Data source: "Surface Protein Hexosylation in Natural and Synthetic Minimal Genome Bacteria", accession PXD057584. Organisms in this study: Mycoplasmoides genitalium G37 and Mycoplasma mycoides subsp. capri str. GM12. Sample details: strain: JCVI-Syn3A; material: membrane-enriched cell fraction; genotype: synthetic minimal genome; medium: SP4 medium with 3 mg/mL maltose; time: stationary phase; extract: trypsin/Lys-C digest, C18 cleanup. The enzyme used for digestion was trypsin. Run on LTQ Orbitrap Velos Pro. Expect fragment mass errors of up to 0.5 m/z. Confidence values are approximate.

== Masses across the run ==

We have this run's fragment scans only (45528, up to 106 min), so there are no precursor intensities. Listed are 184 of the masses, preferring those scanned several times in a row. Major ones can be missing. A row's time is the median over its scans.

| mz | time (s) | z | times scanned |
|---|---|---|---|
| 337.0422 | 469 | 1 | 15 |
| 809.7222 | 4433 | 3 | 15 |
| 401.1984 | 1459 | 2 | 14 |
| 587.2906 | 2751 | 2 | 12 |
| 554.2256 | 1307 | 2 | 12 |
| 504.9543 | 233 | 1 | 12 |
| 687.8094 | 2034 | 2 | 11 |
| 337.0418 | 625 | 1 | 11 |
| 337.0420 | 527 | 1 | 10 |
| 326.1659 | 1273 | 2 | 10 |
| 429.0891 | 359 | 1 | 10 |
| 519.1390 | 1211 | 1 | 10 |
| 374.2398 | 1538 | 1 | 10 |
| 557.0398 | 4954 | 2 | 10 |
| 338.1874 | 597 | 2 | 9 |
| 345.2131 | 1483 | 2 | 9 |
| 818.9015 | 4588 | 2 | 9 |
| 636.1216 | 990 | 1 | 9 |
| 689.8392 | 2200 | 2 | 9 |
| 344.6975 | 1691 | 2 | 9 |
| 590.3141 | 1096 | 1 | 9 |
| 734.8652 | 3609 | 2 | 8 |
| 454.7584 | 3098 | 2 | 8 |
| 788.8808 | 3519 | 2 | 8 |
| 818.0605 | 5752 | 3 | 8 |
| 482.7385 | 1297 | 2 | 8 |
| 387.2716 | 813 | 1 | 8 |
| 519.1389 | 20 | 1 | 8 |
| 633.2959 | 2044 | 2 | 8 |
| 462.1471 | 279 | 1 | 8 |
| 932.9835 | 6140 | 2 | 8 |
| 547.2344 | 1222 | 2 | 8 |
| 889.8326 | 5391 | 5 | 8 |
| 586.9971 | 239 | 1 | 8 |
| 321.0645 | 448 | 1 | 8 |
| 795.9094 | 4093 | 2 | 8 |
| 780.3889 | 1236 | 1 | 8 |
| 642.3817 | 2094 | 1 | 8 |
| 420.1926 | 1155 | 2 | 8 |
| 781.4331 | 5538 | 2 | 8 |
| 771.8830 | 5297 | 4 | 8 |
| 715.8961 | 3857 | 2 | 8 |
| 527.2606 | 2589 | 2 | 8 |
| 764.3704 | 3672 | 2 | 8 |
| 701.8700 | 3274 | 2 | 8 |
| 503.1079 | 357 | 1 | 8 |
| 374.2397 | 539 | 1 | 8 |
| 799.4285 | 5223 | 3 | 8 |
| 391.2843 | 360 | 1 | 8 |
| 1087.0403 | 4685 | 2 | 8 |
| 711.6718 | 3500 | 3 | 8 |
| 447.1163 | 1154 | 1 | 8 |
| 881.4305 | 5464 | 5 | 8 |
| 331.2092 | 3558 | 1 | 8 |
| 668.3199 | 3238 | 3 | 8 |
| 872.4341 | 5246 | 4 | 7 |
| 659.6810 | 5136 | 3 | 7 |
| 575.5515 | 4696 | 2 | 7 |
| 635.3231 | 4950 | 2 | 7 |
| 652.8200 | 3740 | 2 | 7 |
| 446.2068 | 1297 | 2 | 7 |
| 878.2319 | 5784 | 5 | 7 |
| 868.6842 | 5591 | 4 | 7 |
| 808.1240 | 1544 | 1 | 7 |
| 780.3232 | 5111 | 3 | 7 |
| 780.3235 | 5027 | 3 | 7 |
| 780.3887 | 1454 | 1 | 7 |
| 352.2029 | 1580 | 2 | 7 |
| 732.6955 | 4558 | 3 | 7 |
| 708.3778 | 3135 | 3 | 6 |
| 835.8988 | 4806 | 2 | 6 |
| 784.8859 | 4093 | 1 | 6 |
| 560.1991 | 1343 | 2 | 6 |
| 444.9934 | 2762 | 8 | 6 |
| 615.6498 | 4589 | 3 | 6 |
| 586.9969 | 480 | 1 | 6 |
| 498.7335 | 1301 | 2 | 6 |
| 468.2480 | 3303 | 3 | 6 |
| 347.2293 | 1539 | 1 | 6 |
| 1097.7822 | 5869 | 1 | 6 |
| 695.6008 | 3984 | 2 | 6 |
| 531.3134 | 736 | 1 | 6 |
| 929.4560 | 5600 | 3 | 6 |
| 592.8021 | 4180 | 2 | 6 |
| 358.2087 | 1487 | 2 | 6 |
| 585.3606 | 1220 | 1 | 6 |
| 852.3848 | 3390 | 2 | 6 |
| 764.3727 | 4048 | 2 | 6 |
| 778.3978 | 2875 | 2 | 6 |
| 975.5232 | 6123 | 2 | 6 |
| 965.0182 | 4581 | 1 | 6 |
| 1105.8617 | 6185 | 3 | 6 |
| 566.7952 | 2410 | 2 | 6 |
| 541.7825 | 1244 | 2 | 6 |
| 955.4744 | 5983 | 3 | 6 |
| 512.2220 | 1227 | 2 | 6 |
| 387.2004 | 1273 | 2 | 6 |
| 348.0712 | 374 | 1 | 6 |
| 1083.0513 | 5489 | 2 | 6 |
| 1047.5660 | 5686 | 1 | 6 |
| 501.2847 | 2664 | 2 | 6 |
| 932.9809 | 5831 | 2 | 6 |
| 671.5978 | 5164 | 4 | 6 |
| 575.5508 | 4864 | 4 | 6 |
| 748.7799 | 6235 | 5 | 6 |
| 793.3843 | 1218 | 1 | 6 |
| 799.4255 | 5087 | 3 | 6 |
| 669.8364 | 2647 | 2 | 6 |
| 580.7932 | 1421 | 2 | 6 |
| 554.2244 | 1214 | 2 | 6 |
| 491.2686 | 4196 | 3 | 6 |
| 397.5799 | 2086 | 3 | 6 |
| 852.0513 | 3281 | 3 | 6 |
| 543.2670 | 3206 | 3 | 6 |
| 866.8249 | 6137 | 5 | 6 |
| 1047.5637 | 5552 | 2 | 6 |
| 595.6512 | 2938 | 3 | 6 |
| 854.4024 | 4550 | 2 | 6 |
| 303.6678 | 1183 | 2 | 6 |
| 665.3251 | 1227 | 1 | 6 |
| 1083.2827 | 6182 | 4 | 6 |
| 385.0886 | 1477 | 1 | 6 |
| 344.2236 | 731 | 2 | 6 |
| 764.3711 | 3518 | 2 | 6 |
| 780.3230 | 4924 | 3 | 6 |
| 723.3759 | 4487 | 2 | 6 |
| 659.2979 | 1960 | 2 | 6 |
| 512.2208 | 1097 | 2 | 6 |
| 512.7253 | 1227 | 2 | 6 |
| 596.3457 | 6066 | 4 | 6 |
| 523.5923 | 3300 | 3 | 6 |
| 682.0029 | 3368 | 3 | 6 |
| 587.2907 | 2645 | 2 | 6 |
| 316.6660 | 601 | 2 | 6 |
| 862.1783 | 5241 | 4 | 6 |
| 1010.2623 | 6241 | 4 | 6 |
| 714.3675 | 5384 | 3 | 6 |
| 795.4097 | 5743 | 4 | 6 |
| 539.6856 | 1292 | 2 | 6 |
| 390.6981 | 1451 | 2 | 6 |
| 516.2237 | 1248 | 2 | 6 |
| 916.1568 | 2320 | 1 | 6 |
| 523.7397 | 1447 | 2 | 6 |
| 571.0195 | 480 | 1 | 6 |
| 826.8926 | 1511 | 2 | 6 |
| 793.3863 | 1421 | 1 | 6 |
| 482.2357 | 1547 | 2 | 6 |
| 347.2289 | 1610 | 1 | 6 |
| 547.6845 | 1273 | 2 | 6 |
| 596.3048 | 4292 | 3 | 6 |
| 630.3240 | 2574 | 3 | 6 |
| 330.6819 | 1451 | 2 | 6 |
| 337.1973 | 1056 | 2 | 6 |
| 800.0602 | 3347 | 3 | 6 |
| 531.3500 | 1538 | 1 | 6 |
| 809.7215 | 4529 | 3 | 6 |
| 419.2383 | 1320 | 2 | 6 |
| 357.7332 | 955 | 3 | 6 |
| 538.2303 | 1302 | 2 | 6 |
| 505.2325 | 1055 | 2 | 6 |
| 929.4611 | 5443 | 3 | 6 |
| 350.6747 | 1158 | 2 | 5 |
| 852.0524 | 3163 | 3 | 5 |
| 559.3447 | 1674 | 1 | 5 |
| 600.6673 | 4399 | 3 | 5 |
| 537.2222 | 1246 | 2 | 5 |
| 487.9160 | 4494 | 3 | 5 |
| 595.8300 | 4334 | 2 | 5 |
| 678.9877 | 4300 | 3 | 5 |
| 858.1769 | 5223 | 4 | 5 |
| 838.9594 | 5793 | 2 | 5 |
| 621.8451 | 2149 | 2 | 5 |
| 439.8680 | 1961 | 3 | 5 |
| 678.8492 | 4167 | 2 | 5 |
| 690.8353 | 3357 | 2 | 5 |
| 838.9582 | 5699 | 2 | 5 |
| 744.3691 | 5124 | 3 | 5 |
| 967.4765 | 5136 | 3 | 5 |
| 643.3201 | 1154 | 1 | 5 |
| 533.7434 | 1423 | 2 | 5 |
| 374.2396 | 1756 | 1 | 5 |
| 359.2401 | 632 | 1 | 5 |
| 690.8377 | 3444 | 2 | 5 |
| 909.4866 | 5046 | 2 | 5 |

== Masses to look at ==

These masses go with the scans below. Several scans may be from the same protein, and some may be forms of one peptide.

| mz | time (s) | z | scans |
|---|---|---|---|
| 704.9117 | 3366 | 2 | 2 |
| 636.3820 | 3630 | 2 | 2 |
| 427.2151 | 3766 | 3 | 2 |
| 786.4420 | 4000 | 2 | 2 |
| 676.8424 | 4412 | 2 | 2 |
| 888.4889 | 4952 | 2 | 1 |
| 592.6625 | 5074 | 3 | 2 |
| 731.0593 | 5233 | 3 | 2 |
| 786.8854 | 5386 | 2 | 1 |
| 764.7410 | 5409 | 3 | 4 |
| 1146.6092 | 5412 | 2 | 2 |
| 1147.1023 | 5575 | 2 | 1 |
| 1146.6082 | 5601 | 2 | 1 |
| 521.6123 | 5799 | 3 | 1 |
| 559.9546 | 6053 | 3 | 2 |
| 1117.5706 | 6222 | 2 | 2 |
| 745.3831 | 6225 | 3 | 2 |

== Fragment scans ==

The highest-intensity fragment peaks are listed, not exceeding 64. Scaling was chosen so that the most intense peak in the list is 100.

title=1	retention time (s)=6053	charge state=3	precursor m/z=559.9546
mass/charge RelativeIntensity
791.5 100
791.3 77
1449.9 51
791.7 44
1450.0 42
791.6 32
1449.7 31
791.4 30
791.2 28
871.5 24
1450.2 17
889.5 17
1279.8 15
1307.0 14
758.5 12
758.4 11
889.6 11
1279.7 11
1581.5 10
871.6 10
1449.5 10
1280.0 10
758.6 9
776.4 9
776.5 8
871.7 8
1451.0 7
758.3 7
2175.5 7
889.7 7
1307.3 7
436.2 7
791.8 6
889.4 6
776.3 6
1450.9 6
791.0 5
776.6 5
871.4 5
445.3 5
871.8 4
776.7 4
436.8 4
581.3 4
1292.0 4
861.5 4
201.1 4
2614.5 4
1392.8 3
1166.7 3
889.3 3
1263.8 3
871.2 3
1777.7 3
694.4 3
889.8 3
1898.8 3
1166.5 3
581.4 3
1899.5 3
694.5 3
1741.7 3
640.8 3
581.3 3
Marked peaks: 1166.7 [y9], 1279.8 [y10], 1392.8 [y11], 1449.9 [y12]
Peptide call: DLGLLDFTYEINHK 0.45
From: Small ribosomal subunit protein bS6 (rpsF, Q6MUK4, Mycoplasma mycoides), if the peptide is right

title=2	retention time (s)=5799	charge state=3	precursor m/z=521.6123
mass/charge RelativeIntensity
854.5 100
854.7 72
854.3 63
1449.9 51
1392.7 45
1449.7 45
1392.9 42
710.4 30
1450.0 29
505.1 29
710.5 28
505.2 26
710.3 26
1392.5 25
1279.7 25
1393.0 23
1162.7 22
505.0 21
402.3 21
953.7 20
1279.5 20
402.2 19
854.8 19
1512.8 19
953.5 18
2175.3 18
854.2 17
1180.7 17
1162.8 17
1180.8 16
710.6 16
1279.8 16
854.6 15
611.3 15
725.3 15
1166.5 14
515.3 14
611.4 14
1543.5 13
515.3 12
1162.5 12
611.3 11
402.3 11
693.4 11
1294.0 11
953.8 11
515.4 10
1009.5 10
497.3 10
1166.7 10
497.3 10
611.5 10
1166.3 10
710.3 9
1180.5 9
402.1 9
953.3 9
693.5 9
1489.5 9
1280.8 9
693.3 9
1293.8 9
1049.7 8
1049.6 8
Marked peaks: no assignments
Peptide call: not identified

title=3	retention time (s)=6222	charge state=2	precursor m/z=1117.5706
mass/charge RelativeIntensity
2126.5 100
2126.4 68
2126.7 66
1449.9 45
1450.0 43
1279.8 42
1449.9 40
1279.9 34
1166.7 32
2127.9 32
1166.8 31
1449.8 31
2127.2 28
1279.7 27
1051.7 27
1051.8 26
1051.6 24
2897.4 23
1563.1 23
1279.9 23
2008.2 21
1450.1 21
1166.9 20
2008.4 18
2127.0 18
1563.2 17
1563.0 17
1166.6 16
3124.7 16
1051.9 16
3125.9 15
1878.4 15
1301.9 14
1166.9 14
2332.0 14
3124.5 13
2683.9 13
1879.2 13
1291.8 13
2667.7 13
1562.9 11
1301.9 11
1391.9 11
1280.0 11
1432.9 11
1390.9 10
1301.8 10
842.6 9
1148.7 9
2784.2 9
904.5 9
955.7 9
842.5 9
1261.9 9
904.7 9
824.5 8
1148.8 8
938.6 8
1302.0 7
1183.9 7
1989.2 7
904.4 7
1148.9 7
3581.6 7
Marked peaks: 904.5 [y7], 1051.7 [y8], 1166.7 [y9], 1279.8 [y10], 1449.9 [y12], 1563.1 [y13], 2008.2 [y17], 842.6 [b8], 955.7 [b9], 1183.9 [b11], 1148.7 [y9-H2O], 1261.9 [y10-H2O], 1432.9 [y12-NH3], 824.5 [b8-H2O], 938.6 [b9-NH3]
Peptide call: ILESNDLGLLDFTYEINHK 0.90
From: Small ribosomal subunit protein bS6 (rpsF, Q6MUK4, Mycoplasma mycoides)

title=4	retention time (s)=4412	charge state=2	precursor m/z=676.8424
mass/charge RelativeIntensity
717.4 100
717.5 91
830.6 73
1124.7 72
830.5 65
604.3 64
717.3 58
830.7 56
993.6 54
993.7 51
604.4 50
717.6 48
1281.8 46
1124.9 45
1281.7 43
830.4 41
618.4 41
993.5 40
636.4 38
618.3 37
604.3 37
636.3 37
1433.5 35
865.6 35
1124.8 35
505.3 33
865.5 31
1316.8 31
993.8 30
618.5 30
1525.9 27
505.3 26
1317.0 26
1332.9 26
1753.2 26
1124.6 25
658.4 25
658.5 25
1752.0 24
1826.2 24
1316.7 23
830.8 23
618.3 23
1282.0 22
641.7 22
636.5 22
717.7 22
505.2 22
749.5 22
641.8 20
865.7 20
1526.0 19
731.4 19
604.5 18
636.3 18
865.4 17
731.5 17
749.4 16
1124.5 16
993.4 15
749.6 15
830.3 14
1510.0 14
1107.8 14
Marked peaks: 604.3 [y5], 717.4 [y6], 830.6 [y7], 993.6 [y8], 1124.7 [y9], 636.4 [b5], 749.5 [b6], 505.3 [b4-H2O], 618.4 [b5-H2O], 731.4 [b6-H2O], 1107.8 [b9 or y9-NH3]
Peptide call: EVMYILDQDVK 0.90
From: Small ribosomal subunit protein bS6 (rpsF, Q6MUK4, Mycoplasma mycoides)

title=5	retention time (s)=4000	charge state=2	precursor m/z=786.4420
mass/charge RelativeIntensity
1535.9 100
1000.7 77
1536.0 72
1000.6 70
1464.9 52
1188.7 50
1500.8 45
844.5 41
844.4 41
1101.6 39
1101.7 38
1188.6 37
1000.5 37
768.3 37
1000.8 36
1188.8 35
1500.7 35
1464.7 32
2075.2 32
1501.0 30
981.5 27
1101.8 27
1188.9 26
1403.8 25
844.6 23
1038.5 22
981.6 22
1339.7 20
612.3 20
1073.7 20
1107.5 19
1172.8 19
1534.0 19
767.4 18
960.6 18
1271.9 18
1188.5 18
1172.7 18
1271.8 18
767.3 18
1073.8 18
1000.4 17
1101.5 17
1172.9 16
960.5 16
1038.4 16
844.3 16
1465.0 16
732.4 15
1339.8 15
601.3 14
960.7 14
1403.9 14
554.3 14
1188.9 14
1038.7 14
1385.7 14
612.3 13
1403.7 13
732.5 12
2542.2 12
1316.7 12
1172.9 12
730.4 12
Marked peaks: 732.4 [y7], 960.6 [y9], 1073.7 [y10], 1172.8 [y11], 1271.9 [y12], 612.3 [b5], 844.4 [y8-NH3]
Peptide call: YHVVIVEATTQAIK 0.60
From: Small ribosomal subunit protein bS6 (rpsF, Q6MUK4, Mycoplasma mycoides), if the peptide is right

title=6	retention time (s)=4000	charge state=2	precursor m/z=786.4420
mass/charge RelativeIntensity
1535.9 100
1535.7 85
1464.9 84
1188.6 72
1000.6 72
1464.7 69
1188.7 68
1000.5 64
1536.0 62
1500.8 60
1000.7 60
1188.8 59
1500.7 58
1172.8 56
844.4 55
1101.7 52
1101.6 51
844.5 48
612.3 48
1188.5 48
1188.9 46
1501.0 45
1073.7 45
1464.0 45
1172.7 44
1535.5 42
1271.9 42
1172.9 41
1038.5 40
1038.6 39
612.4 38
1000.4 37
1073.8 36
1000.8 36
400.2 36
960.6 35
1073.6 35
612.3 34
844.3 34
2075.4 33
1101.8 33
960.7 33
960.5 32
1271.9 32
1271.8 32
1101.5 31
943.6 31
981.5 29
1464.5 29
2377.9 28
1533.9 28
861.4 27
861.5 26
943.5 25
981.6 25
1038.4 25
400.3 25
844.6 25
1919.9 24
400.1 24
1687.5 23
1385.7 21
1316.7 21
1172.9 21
Marked peaks: 861.4 [y8], 960.6 [y9], 1073.7 [y10], 1172.8 [y11], 1271.9 [y12], 400.2 [b3], 612.3 [b5], 844.6 [y8-NH3], 943.5 [y9-NH3]
Peptide call: YHVVIVEATTQAIK 0.75
From: Small ribosomal subunit protein bS6 (rpsF, Q6MUK4, Mycoplasma mycoides), if the peptide is right

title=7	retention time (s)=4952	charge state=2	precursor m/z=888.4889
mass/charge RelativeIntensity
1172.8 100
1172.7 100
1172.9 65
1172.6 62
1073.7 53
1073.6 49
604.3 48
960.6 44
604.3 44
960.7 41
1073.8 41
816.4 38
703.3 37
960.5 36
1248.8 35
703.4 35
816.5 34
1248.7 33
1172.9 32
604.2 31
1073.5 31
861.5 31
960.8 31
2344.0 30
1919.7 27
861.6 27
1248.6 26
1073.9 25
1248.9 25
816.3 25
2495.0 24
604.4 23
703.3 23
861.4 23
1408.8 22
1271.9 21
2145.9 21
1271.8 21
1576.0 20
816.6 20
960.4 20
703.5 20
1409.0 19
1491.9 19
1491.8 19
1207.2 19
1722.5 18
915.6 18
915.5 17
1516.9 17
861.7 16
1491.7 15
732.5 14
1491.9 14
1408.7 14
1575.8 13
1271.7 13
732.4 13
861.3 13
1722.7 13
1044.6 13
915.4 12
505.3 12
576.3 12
Marked peaks: 732.5 [y7], 861.5 [y8], 960.6 [y9], 1073.7 [y10], 1172.8 [y11], 1271.9 [y12], 1408.8 [y13], 505.3 [b4], 604.3 [b5], 703.3 [b6], 816.4 [b7], 915.6 [b8], 1044.6 [b9], 1516.9 [b14], 576.3 [a5]
Peptide call: GFYHVVIVEATTQAIK 0.99
From: Small ribosomal subunit protein bS6 (rpsF, Q6MUK4, Mycoplasma mycoides)

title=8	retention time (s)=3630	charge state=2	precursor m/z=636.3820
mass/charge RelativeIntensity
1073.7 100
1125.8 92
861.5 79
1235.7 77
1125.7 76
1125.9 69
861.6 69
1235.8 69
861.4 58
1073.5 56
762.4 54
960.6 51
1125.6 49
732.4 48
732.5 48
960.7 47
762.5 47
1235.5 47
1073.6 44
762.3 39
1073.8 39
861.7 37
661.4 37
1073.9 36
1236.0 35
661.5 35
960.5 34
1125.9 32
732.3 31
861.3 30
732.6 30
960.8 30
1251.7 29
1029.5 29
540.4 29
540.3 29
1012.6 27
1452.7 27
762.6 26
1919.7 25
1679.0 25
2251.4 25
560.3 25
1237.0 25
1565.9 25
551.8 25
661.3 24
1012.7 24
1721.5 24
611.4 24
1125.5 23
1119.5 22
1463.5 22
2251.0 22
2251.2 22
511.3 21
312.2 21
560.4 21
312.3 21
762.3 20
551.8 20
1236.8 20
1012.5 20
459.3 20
Relative to scan 7, the neutral mass is about 504.21 Da lighter. Recurring here: scan 7's y7, y8, y9 and y10. Shifted by that mass: that scan's b7 to 312.2 (b3 here), b9 to 540.4 (b5 here), b14 to 1012.6 (b10 here).
Marked peaks: 459.3 [y4], 560.3 [y5], 661.4 [y6], 732.4 [y7], 861.5 [y8], 960.6 [y9], 1073.7 [y10], 312.2 [b3], 540.4 [b5], 611.4 [b6], 1012.6 [b10], 1125.8 [b11]
Peptide call: VVIVEATTQAIK 0.90
From: Small ribosomal subunit protein bS6 (rpsF, Q6MUK4, Mycoplasma mycoides)

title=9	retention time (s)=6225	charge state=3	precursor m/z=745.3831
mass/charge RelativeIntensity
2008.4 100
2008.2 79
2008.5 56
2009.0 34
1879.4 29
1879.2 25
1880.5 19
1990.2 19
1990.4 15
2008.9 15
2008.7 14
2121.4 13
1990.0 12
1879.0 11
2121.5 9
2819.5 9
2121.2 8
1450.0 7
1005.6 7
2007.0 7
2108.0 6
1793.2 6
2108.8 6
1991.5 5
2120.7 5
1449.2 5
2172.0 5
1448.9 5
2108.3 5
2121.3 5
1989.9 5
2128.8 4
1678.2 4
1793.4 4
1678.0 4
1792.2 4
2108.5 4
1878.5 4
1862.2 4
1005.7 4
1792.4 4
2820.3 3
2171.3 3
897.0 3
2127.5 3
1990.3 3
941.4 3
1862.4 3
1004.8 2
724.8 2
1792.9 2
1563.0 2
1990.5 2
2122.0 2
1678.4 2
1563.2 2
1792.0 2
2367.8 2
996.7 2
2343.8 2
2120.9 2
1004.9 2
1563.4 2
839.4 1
Same neutral mass as scan 3, at another charge and at about the same time. The peaks in common include scan 3's y12, y13 and y17.
Marked peaks: 1450.0 [y12], 1563.0 [y13], 1678.2 [y14], 1792.2 [y15], 1879.4 [y16], 2008.4 [y17], 1004.8 [y17(2+)], 2121.4 [y18], 1862.2 [y16-NH3], 1990.2 [y17-H2O], 1880.5 [y16 isotope]
Peptide call: ILESNDLGLLDFTYEINHK 0.90
From: Small ribosomal subunit protein bS6 (rpsF, Q6MUK4, Mycoplasma mycoides)

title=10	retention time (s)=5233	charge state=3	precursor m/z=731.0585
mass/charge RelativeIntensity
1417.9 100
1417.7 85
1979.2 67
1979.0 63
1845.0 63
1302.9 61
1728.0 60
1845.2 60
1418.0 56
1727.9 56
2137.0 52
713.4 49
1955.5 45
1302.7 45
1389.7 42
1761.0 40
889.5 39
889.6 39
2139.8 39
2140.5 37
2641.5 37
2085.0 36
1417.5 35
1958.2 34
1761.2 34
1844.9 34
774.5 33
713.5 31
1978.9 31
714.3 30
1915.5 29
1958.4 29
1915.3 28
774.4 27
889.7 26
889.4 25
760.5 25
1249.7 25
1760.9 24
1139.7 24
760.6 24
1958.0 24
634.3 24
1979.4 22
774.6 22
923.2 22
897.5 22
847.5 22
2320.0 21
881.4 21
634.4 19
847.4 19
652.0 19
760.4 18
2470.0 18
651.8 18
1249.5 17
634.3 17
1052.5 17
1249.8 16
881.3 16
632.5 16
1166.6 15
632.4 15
Marked peaks: 632.5 [y6], 760.5 [y7], 889.5 [y8], 1052.5 [y9], 1166.6 [y10], 1979.2 [y17], 897.5 [b8], 1139.7 [b10], 1302.9 [b11], 652.0 [b11(2+)], 1845.0 [b16], 923.2 [b16(2+)], 1958.2 [b17]
Peptide call: LVLNTENIQNYEQSVVLSK 0.99
From: Small ribosomal subunit protein bS6 (rpsF, Q6MUK4, Mycoplasma mycoides)

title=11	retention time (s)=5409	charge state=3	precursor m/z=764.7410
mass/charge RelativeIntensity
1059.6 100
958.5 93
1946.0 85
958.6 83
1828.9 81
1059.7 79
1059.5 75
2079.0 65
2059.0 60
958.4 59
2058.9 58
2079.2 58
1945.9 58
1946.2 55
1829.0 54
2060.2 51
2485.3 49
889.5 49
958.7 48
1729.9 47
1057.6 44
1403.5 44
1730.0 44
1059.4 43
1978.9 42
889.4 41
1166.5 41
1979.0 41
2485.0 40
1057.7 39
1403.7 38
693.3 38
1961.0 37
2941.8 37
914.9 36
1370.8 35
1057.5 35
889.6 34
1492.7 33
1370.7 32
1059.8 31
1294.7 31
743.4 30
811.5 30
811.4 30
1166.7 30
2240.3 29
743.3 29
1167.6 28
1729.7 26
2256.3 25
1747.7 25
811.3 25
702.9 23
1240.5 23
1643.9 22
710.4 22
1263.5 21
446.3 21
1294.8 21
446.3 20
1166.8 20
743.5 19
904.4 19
Relative to scan 10, the neutral mass is about 101.05 Da heavier. The peaks in common include that scan's y8, y10 and y17. Shifted by that mass: scan 10's b10 to 1240.5 (b11 here), b11 to 1403.5 (b12 here), b16 to 1946.0 (b17 here), b17 to 2059.0 (b18 here).
Marked peaks: 446.3 [y4], 889.5 [y8], 1166.5 [y10], 1294.7 [y11], 1978.9 [y17], 1240.5 [b11], 1403.5 [b12], 1747.7 [b15], 1946.0 [b17], 2059.0 [b18], 693.3 [b12-H2O(2+)], 1643.9 [b14-NH3], 1729.7 [b15-H2O], 914.9 [b16-H2O(2+)], 743.3 [y7-NH3 or a7], 2060.2 [b18 isotope]
Peptide call: TLVLNTENIQNYEQSVVLSK 0.90
From: Small ribosomal subunit protein bS6 (rpsF, Q6MUK4, Mycoplasma mycoides)

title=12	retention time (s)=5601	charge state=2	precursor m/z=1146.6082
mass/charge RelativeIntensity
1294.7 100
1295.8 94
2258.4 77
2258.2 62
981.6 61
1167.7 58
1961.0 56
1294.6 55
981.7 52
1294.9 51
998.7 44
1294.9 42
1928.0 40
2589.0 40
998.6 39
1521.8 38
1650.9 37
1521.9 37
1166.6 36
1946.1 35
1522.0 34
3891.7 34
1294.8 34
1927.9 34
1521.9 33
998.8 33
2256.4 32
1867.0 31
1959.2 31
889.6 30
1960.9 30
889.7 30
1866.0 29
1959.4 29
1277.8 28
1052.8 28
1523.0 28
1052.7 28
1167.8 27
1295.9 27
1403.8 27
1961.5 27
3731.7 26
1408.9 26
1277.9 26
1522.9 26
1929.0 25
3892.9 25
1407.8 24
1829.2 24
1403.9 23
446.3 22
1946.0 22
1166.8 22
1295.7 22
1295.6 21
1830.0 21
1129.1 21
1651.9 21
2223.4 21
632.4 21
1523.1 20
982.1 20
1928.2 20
Same neutral mass as scan 11, in a different charge state, but 3 min later. The peaks in common include scan 11's b12, b17, y4, y8, y10 and y11.
Marked peaks: 446.3 [y4], 632.4 [y6], 889.6 [y8], 1052.8 [y9], 1166.6 [y10], 1294.7 [y11], 1407.8 [y12], 1521.8 [y13], 1650.9 [y14], 1866.0 [y16], 998.7 [b9], 1403.8 [b12], 1946.1 [b17], 1277.8 [y11-NH3], 981.6 [b9-NH3], 1829.2 [b16-H2O], 1928.0 [b17-H2O], 1408.9 [y12 isotope], 1651.9 [y14 isotope], 1867.0 [y16 isotope]
Peptide call: TLVLNTENIQNYEQSVVLSK 0.99
From: Small ribosomal subunit protein bS6 (rpsF, Q6MUK4, Mycoplasma mycoides)

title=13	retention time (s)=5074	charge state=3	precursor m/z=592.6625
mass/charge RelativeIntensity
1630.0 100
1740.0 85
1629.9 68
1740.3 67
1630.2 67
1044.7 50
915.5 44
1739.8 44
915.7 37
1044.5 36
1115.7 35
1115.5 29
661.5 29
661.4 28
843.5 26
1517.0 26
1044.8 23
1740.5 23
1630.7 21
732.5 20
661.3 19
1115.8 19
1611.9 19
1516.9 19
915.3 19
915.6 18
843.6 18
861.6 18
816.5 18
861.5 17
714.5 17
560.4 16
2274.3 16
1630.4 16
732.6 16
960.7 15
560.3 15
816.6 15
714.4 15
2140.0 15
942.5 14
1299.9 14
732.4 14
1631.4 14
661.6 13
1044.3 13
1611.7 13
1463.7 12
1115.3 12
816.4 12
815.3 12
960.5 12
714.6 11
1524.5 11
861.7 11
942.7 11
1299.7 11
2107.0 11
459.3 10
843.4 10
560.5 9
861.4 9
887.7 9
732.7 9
The same neutral mass as scan 7, in a different charge state, but 2 min later. The peaks in common include scan 7's b7, b8, b9, b14, y7, y8 and y9.
Marked peaks: 459.3 [y4], 560.4 [y5], 661.5 [y6], 732.5 [y7], 861.6 [y8], 960.7 [y9], 816.5 [b7], 915.5 [b8], 1044.7 [b9], 1115.7 [b10], 1517.0 [b14], 1630.0 [b15], 815.3 [b15(2+)], 843.5 [y8-H2O], 1299.9 [b12-H2O], 1611.9 [b15-H2O], 714.4 [y7-H2O or b13-H2O(2+)]
Peptide call: GFYHVVIVEATTQAIK 0.99
From: Small ribosomal subunit protein bS6 (rpsF, Q6MUK4, Mycoplasma mycoides)

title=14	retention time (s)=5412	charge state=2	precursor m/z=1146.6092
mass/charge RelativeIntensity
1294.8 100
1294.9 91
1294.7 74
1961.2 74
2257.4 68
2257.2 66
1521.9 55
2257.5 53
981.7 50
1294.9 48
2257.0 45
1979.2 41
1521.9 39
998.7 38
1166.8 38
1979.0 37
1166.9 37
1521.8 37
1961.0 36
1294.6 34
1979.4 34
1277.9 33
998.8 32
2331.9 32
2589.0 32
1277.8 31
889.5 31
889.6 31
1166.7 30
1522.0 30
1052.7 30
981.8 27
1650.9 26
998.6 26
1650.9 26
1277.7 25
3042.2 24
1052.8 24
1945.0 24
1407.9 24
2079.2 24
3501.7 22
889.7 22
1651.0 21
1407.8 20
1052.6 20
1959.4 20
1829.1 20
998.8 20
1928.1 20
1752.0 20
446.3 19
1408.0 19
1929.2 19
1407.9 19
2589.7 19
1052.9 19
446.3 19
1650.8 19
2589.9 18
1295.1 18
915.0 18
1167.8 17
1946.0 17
The same precursor as scan 12, but 3 min earlier. Shared peaks include that scan's y4, y8, y9, y10, y11, y12, y13 and y14.
Marked peaks: 446.3 [y4], 889.5 [y8], 1052.7 [y9], 1166.8 [y10], 1294.8 [y11], 1407.9 [y12], 1521.9 [y13], 1650.9 [y14], 1752.0 [y15], 1979.2 [y17], 998.7 [b9], 1277.8 [y11-NH3], 981.7 [b9-NH3], 1829.1 [b16-H2O], 1928.1 [b17-H2O]
Peptide call: TLVLNTENIQNYEQSVVLSK 0.99
From: Small ribosomal subunit protein bS6 (rpsF, Q6MUK4, Mycoplasma mycoides)

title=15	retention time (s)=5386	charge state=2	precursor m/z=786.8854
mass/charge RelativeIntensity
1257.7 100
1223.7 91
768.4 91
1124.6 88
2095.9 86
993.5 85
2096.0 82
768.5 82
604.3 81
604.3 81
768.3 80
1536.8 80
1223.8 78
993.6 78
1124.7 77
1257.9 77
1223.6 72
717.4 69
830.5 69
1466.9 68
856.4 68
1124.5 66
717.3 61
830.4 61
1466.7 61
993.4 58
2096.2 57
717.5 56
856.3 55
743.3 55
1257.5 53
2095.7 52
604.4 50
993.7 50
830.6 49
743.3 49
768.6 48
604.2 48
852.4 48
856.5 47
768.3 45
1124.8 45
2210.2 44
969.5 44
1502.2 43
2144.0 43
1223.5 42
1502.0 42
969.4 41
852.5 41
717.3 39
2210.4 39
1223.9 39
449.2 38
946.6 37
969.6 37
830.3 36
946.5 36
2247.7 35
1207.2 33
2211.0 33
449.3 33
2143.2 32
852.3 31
Marked peaks: 604.3 [y5], 717.4 [y6], 830.5 [y7], 993.5 [y8], 1124.6 [y9], 1223.7 [y10], 449.2 [b3], 743.3 [b5], 856.4 [b6], 969.5 [b7]
Peptide call: [Carbamidomethyl]-YEVMYILDQDVK 0.30 / YE[Carbamidomethyl]VMYILDQDVK 0.10
From: Small ribosomal subunit protein bS6 (rpsF, Q6MUK4, Mycoplasma mycoides), if the peptide is right

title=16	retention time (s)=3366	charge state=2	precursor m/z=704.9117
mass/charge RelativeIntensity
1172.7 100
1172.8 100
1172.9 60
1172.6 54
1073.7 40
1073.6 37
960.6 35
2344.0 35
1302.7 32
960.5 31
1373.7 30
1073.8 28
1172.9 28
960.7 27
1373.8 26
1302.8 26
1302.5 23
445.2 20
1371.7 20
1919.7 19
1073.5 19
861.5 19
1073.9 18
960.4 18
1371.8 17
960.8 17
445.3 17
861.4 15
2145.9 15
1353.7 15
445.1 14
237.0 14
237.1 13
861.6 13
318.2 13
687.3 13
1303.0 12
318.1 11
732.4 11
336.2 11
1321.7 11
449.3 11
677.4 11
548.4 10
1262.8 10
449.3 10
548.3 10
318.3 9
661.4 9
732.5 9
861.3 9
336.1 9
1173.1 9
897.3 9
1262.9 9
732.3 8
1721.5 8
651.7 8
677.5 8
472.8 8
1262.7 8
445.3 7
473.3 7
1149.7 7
Compared with scan 8, this peptide measures about 137.06 Da heavier. Recurring here: scan 8's y6, y7, y8, y9 and y10. Moved by the same mass: that scan's b3 to 449.3 (b4 here), b5 to 677.4 (b6 here), b10 to 1149.7 (b11 here), b11 to 1262.8 (b12 here).
Marked peaks: 661.4 [y6], 732.4 [y7], 861.5 [y8], 960.6 [y9], 1073.7 [y10], 1172.7 [y11], 237.0 [b2], 336.2 [b3], 449.3 [b4], 548.4 [b5], 677.4 [b6], 1149.7 [b11], 1262.8 [b12], 318.2 [b3-H2O]
Peptide call: HVVIVEATTQAIK 0.99
From: Small ribosomal subunit protein bS6 (rpsF, Q6MUK4, Mycoplasma mycoides)

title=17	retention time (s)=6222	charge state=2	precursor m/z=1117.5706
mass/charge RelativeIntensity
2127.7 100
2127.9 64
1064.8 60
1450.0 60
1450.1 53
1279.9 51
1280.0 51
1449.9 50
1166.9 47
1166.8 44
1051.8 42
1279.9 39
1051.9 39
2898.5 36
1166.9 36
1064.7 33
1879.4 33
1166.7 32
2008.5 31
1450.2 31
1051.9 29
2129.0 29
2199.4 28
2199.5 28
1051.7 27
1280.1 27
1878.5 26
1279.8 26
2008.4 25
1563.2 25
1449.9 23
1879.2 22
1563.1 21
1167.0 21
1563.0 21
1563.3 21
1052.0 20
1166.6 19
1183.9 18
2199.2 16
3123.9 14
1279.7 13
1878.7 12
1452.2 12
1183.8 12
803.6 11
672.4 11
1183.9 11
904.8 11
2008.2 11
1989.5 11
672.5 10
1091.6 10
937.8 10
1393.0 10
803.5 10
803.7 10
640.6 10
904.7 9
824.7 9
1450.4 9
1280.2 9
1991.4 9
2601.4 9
Same precursor as scan 3 and at about the same time. The peaks in common include scan 3's b11, y7, y8, y9, y10, y12, y13 and y17.
Marked peaks: 640.6 [y5], 803.6 [y6], 904.8 [y7], 1051.8 [y8], 1166.9 [y9], 1279.9 [y10], 1393.0 [y11], 1450.0 [y12], 1563.2 [y13], 1879.2 [y16], 2008.4 [y17], 672.4 [b6], 1183.9 [b11], 1991.4 [y17-NH3], 824.7 [b8-H2O], 937.8 [b9-H2O]
Peptide call: ILESNDLGLLDFTYEINHK 0.90
From: Small ribosomal subunit protein bS6 (rpsF, Q6MUK4, Mycoplasma mycoides)

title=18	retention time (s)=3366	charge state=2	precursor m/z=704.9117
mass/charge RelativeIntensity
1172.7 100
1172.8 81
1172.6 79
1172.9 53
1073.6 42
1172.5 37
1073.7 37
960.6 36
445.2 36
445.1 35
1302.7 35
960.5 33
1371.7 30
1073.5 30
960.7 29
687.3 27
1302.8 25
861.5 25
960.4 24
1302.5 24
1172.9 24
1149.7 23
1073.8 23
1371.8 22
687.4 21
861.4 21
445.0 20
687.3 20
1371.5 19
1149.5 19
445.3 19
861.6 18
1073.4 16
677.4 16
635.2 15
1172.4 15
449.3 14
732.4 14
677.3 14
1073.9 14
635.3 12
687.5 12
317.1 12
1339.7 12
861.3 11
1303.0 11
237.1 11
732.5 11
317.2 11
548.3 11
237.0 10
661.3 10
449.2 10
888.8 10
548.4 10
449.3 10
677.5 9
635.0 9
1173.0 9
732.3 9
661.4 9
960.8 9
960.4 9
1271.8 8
The same precursor as scan 16 and at about the same time. Recurring here: that scan's b6, b11, y6, y7, y8, y9, y10 and y11.
Marked peaks: 661.3 [y6], 732.4 [y7], 861.5 [y8], 960.6 [y9], 1073.6 [y10], 1172.7 [y11], 1271.8 [y12], 237.1 [b2], 449.3 [b4], 548.3 [b5], 677.4 [b6], 1149.7 [b11]
Peptide call: HVVIVEATTQAIK 0.99
From: Small ribosomal subunit protein bS6 (rpsF, Q6MUK4, Mycoplasma mycoides)

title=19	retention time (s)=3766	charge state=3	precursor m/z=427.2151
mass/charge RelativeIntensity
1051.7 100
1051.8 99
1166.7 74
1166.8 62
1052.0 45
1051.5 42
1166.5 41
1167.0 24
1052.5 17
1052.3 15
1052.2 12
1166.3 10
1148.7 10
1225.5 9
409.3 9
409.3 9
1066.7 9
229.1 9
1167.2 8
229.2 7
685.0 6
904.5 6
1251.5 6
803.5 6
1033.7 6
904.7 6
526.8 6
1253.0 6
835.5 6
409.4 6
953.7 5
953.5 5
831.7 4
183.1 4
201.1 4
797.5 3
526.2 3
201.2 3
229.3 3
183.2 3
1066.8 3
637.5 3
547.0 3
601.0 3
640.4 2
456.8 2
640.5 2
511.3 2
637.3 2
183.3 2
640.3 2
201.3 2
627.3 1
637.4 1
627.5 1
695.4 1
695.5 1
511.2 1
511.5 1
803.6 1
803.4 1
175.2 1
Compared with scan 3, this peptide measures about 954.50 Da lighter. Recurring here: that scan's y7, y8 and y9. Moved by the same mass: scan 3's b11 to 229.1 (b2 here).
Marked peaks: 803.5 [y6], 904.5 [y7], 1051.7 [y8], 1166.7 [y9], 229.1 [b2], 1033.7 [y8-H2O], 1148.7 [y9-H2O], 201.1 [a2]
Peptide call: LDFTYEINHK 0.60
From: Small ribosomal subunit protein bS6 (rpsF, Q6MUK4, Mycoplasma mycoides), if the peptide is right

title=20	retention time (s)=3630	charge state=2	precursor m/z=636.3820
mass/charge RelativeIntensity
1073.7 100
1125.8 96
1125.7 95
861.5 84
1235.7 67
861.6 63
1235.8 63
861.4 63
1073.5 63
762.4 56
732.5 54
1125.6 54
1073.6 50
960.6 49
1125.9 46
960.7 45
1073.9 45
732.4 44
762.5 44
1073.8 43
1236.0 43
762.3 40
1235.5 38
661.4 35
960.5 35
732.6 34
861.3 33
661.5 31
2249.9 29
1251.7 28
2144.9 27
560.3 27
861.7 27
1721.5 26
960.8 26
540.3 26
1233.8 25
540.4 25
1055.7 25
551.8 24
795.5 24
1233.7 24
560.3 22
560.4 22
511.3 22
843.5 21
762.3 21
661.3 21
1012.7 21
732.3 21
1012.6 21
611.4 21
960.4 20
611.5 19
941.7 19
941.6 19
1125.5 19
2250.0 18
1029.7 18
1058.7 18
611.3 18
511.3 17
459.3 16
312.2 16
The same precursor as scan 8 and at about the same time. The peaks in common include scan 8's b11, y4, y5, y6, y7, y8, y9 and y10.
Marked peaks: 459.3 [y4], 560.3 [y5], 661.4 [y6], 732.5 [y7], 861.5 [y8], 960.6 [y9], 1073.7 [y10], 312.2 [b3], 540.3 [b5], 611.4 [b6], 941.7 [b9], 1012.7 [b10], 1125.8 [b11], 843.5 [y8-H2O], 1055.7 [y10-H2O], 795.5 [b8-H2O]
Peptide call: VVIVEATTQAIK 0.99
From: Small ribosomal subunit protein bS6 (rpsF, Q6MUK4, Mycoplasma mycoides)

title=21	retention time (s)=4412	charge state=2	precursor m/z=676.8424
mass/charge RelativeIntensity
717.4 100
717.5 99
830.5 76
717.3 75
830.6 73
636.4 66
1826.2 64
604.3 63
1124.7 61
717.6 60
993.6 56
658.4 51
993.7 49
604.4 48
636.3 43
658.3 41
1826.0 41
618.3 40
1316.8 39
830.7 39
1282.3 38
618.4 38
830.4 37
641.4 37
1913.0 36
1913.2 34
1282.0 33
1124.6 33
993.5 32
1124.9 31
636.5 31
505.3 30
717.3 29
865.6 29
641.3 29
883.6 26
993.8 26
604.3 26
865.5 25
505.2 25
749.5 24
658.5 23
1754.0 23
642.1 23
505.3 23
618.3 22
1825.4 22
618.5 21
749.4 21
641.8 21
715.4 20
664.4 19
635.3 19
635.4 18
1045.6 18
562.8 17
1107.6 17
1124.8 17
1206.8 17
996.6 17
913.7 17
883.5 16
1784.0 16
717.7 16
Same precursor as scan 4 and at about the same time. The peaks in common include scan 4's b5, b6, y5, y6, y7, y8 and y9.
Marked peaks: 604.3 [y5], 717.4 [y6], 830.5 [y7], 993.6 [y8], 1124.7 [y9], 562.8 [y9(2+)], 636.4 [b5], 749.5 [b6], 1107.6 [b9], 1206.8 [b10], 505.3 [b4-H2O], 618.3 [b5-H2O]
Peptide call: EVMYILDQDVK 0.90
From: Small ribosomal subunit protein bS6 (rpsF, Q6MUK4, Mycoplasma mycoides)

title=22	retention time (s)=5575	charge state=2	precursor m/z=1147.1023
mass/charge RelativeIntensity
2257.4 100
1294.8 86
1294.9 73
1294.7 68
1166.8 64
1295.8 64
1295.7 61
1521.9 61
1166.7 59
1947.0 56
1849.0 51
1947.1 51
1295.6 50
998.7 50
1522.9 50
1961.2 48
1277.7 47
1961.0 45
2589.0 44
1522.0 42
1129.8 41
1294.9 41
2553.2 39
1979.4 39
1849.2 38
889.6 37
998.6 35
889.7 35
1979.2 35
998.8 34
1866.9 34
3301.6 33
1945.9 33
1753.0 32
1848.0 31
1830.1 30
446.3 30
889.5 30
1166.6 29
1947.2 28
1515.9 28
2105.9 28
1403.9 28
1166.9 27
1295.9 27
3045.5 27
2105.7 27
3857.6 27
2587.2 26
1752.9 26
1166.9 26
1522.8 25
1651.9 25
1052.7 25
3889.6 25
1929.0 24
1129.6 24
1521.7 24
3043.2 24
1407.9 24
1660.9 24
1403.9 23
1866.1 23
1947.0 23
Against scan 14, the neutral mass is about 0.99 Da heavier. The peaks in common include scan 14's b9, y4, y8, y9 and y10.
Marked peaks: 446.3 [y4], 889.6 [y8], 1052.7 [y9], 1166.8 [y10], 1295.8 [y11], 1522.9 [y13], 1651.9 [y14], 1753.0 [y15], 1866.9 [y16], 998.7 [b9], 1848.0 [b16], 1947.0 [b17], 1515.9 [b13-H2O], 1929.0 [b17-H2O]
Peptide call: TLVLNTENIQ[Deamidated]NYEQSVVLSK 0.65 / TLVLNTEN[Deamidated]IQNYEQSVVLSK 0.20 / TLVLNTENIQNYEQSVVLSK selected as M+1 0.10
From: Small ribosomal subunit protein bS6 (rpsF, Q6MUK4, Mycoplasma mycoides)

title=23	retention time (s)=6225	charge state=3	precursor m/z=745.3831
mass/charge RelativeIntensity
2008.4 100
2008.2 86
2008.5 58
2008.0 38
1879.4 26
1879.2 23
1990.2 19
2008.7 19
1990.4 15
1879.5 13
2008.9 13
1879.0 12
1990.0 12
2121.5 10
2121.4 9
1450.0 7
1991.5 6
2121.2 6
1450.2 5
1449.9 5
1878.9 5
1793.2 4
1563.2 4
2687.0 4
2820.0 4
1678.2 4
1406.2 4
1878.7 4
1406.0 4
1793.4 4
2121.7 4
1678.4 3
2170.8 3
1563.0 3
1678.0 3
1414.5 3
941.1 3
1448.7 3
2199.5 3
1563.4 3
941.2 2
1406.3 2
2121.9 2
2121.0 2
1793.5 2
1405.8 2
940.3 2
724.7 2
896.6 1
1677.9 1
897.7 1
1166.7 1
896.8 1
The same precursor as scan 9 and at about the same time. Recurring here: that scan's y12, y13, y14, y16, y17 and y18.
Marked peaks: 1166.7 [y9], 1450.0 [y12], 1563.2 [y13], 1678.2 [y14], 1879.4 [y16], 2008.4 [y17], 2121.5 [y18], 1990.2 [y17-H2O]
Peptide call: ILESNDLGLLDFTYEINHK 0.90
From: Small ribosomal subunit protein bS6 (rpsF, Q6MUK4, Mycoplasma mycoides)

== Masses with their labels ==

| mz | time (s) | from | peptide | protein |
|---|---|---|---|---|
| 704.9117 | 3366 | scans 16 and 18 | HVVIVEATTQAIK | rpsF |
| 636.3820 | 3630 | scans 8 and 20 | VVIVEATTQAIK | rpsF |
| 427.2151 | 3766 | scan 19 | LDFTYEINHK (uncertain) | rpsF, if the peptide is right |
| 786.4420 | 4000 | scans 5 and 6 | YHVVIVEATTQAIK (uncertain) | rpsF, if the peptide is right |
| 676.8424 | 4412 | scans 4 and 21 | EVMYILDQDVK | rpsF |
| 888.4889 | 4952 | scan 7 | GFYHVVIVEATTQAIK | rpsF |
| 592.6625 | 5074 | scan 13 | GFYHVVIVEATTQAIK | rpsF |
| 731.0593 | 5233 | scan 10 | LVLNTENIQNYEQSVVLSK | rpsF |
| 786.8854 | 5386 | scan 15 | [Carbamidomethyl]-YEVMYILDQDVK (only a guess) | rpsF, if the peptide is right |
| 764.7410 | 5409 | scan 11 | TLVLNTENIQNYEQSVVLSK | rpsF |
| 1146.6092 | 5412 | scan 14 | TLVLNTENIQNYEQSVVLSK | rpsF |
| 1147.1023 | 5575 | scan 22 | TLVLNTENIQ[Deamidated]NYEQSVVLSK (modification uncertain) | rpsF |
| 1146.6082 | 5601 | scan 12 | TLVLNTENIQNYEQSVVLSK | rpsF |
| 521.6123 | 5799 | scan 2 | unknown | - |
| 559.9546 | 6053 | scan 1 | DLGLLDFTYEINHK (only a guess) | rpsF, if the peptide is right |
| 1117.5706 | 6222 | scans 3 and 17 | ILESNDLGLLDFTYEINHK | rpsF |
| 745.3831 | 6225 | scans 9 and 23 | ILESNDLGLLDFTYEINHK | rpsF |

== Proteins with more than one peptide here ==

- Scans 3, 4, 7, 8, 9, 10, 11, 12, 13, 14, 16, 17, 18, 20, 21, 22 and 23: 7 peptides of Small ribosomal subunit protein bS6 (rpsF, Q6MUK4, Mycoplasma mycoides). These scans cover residues 6-16, 35-53, 56-71 and 86-105 of its 137 residues. Scans 1, 5, 6, 15 and 19 may belong here too.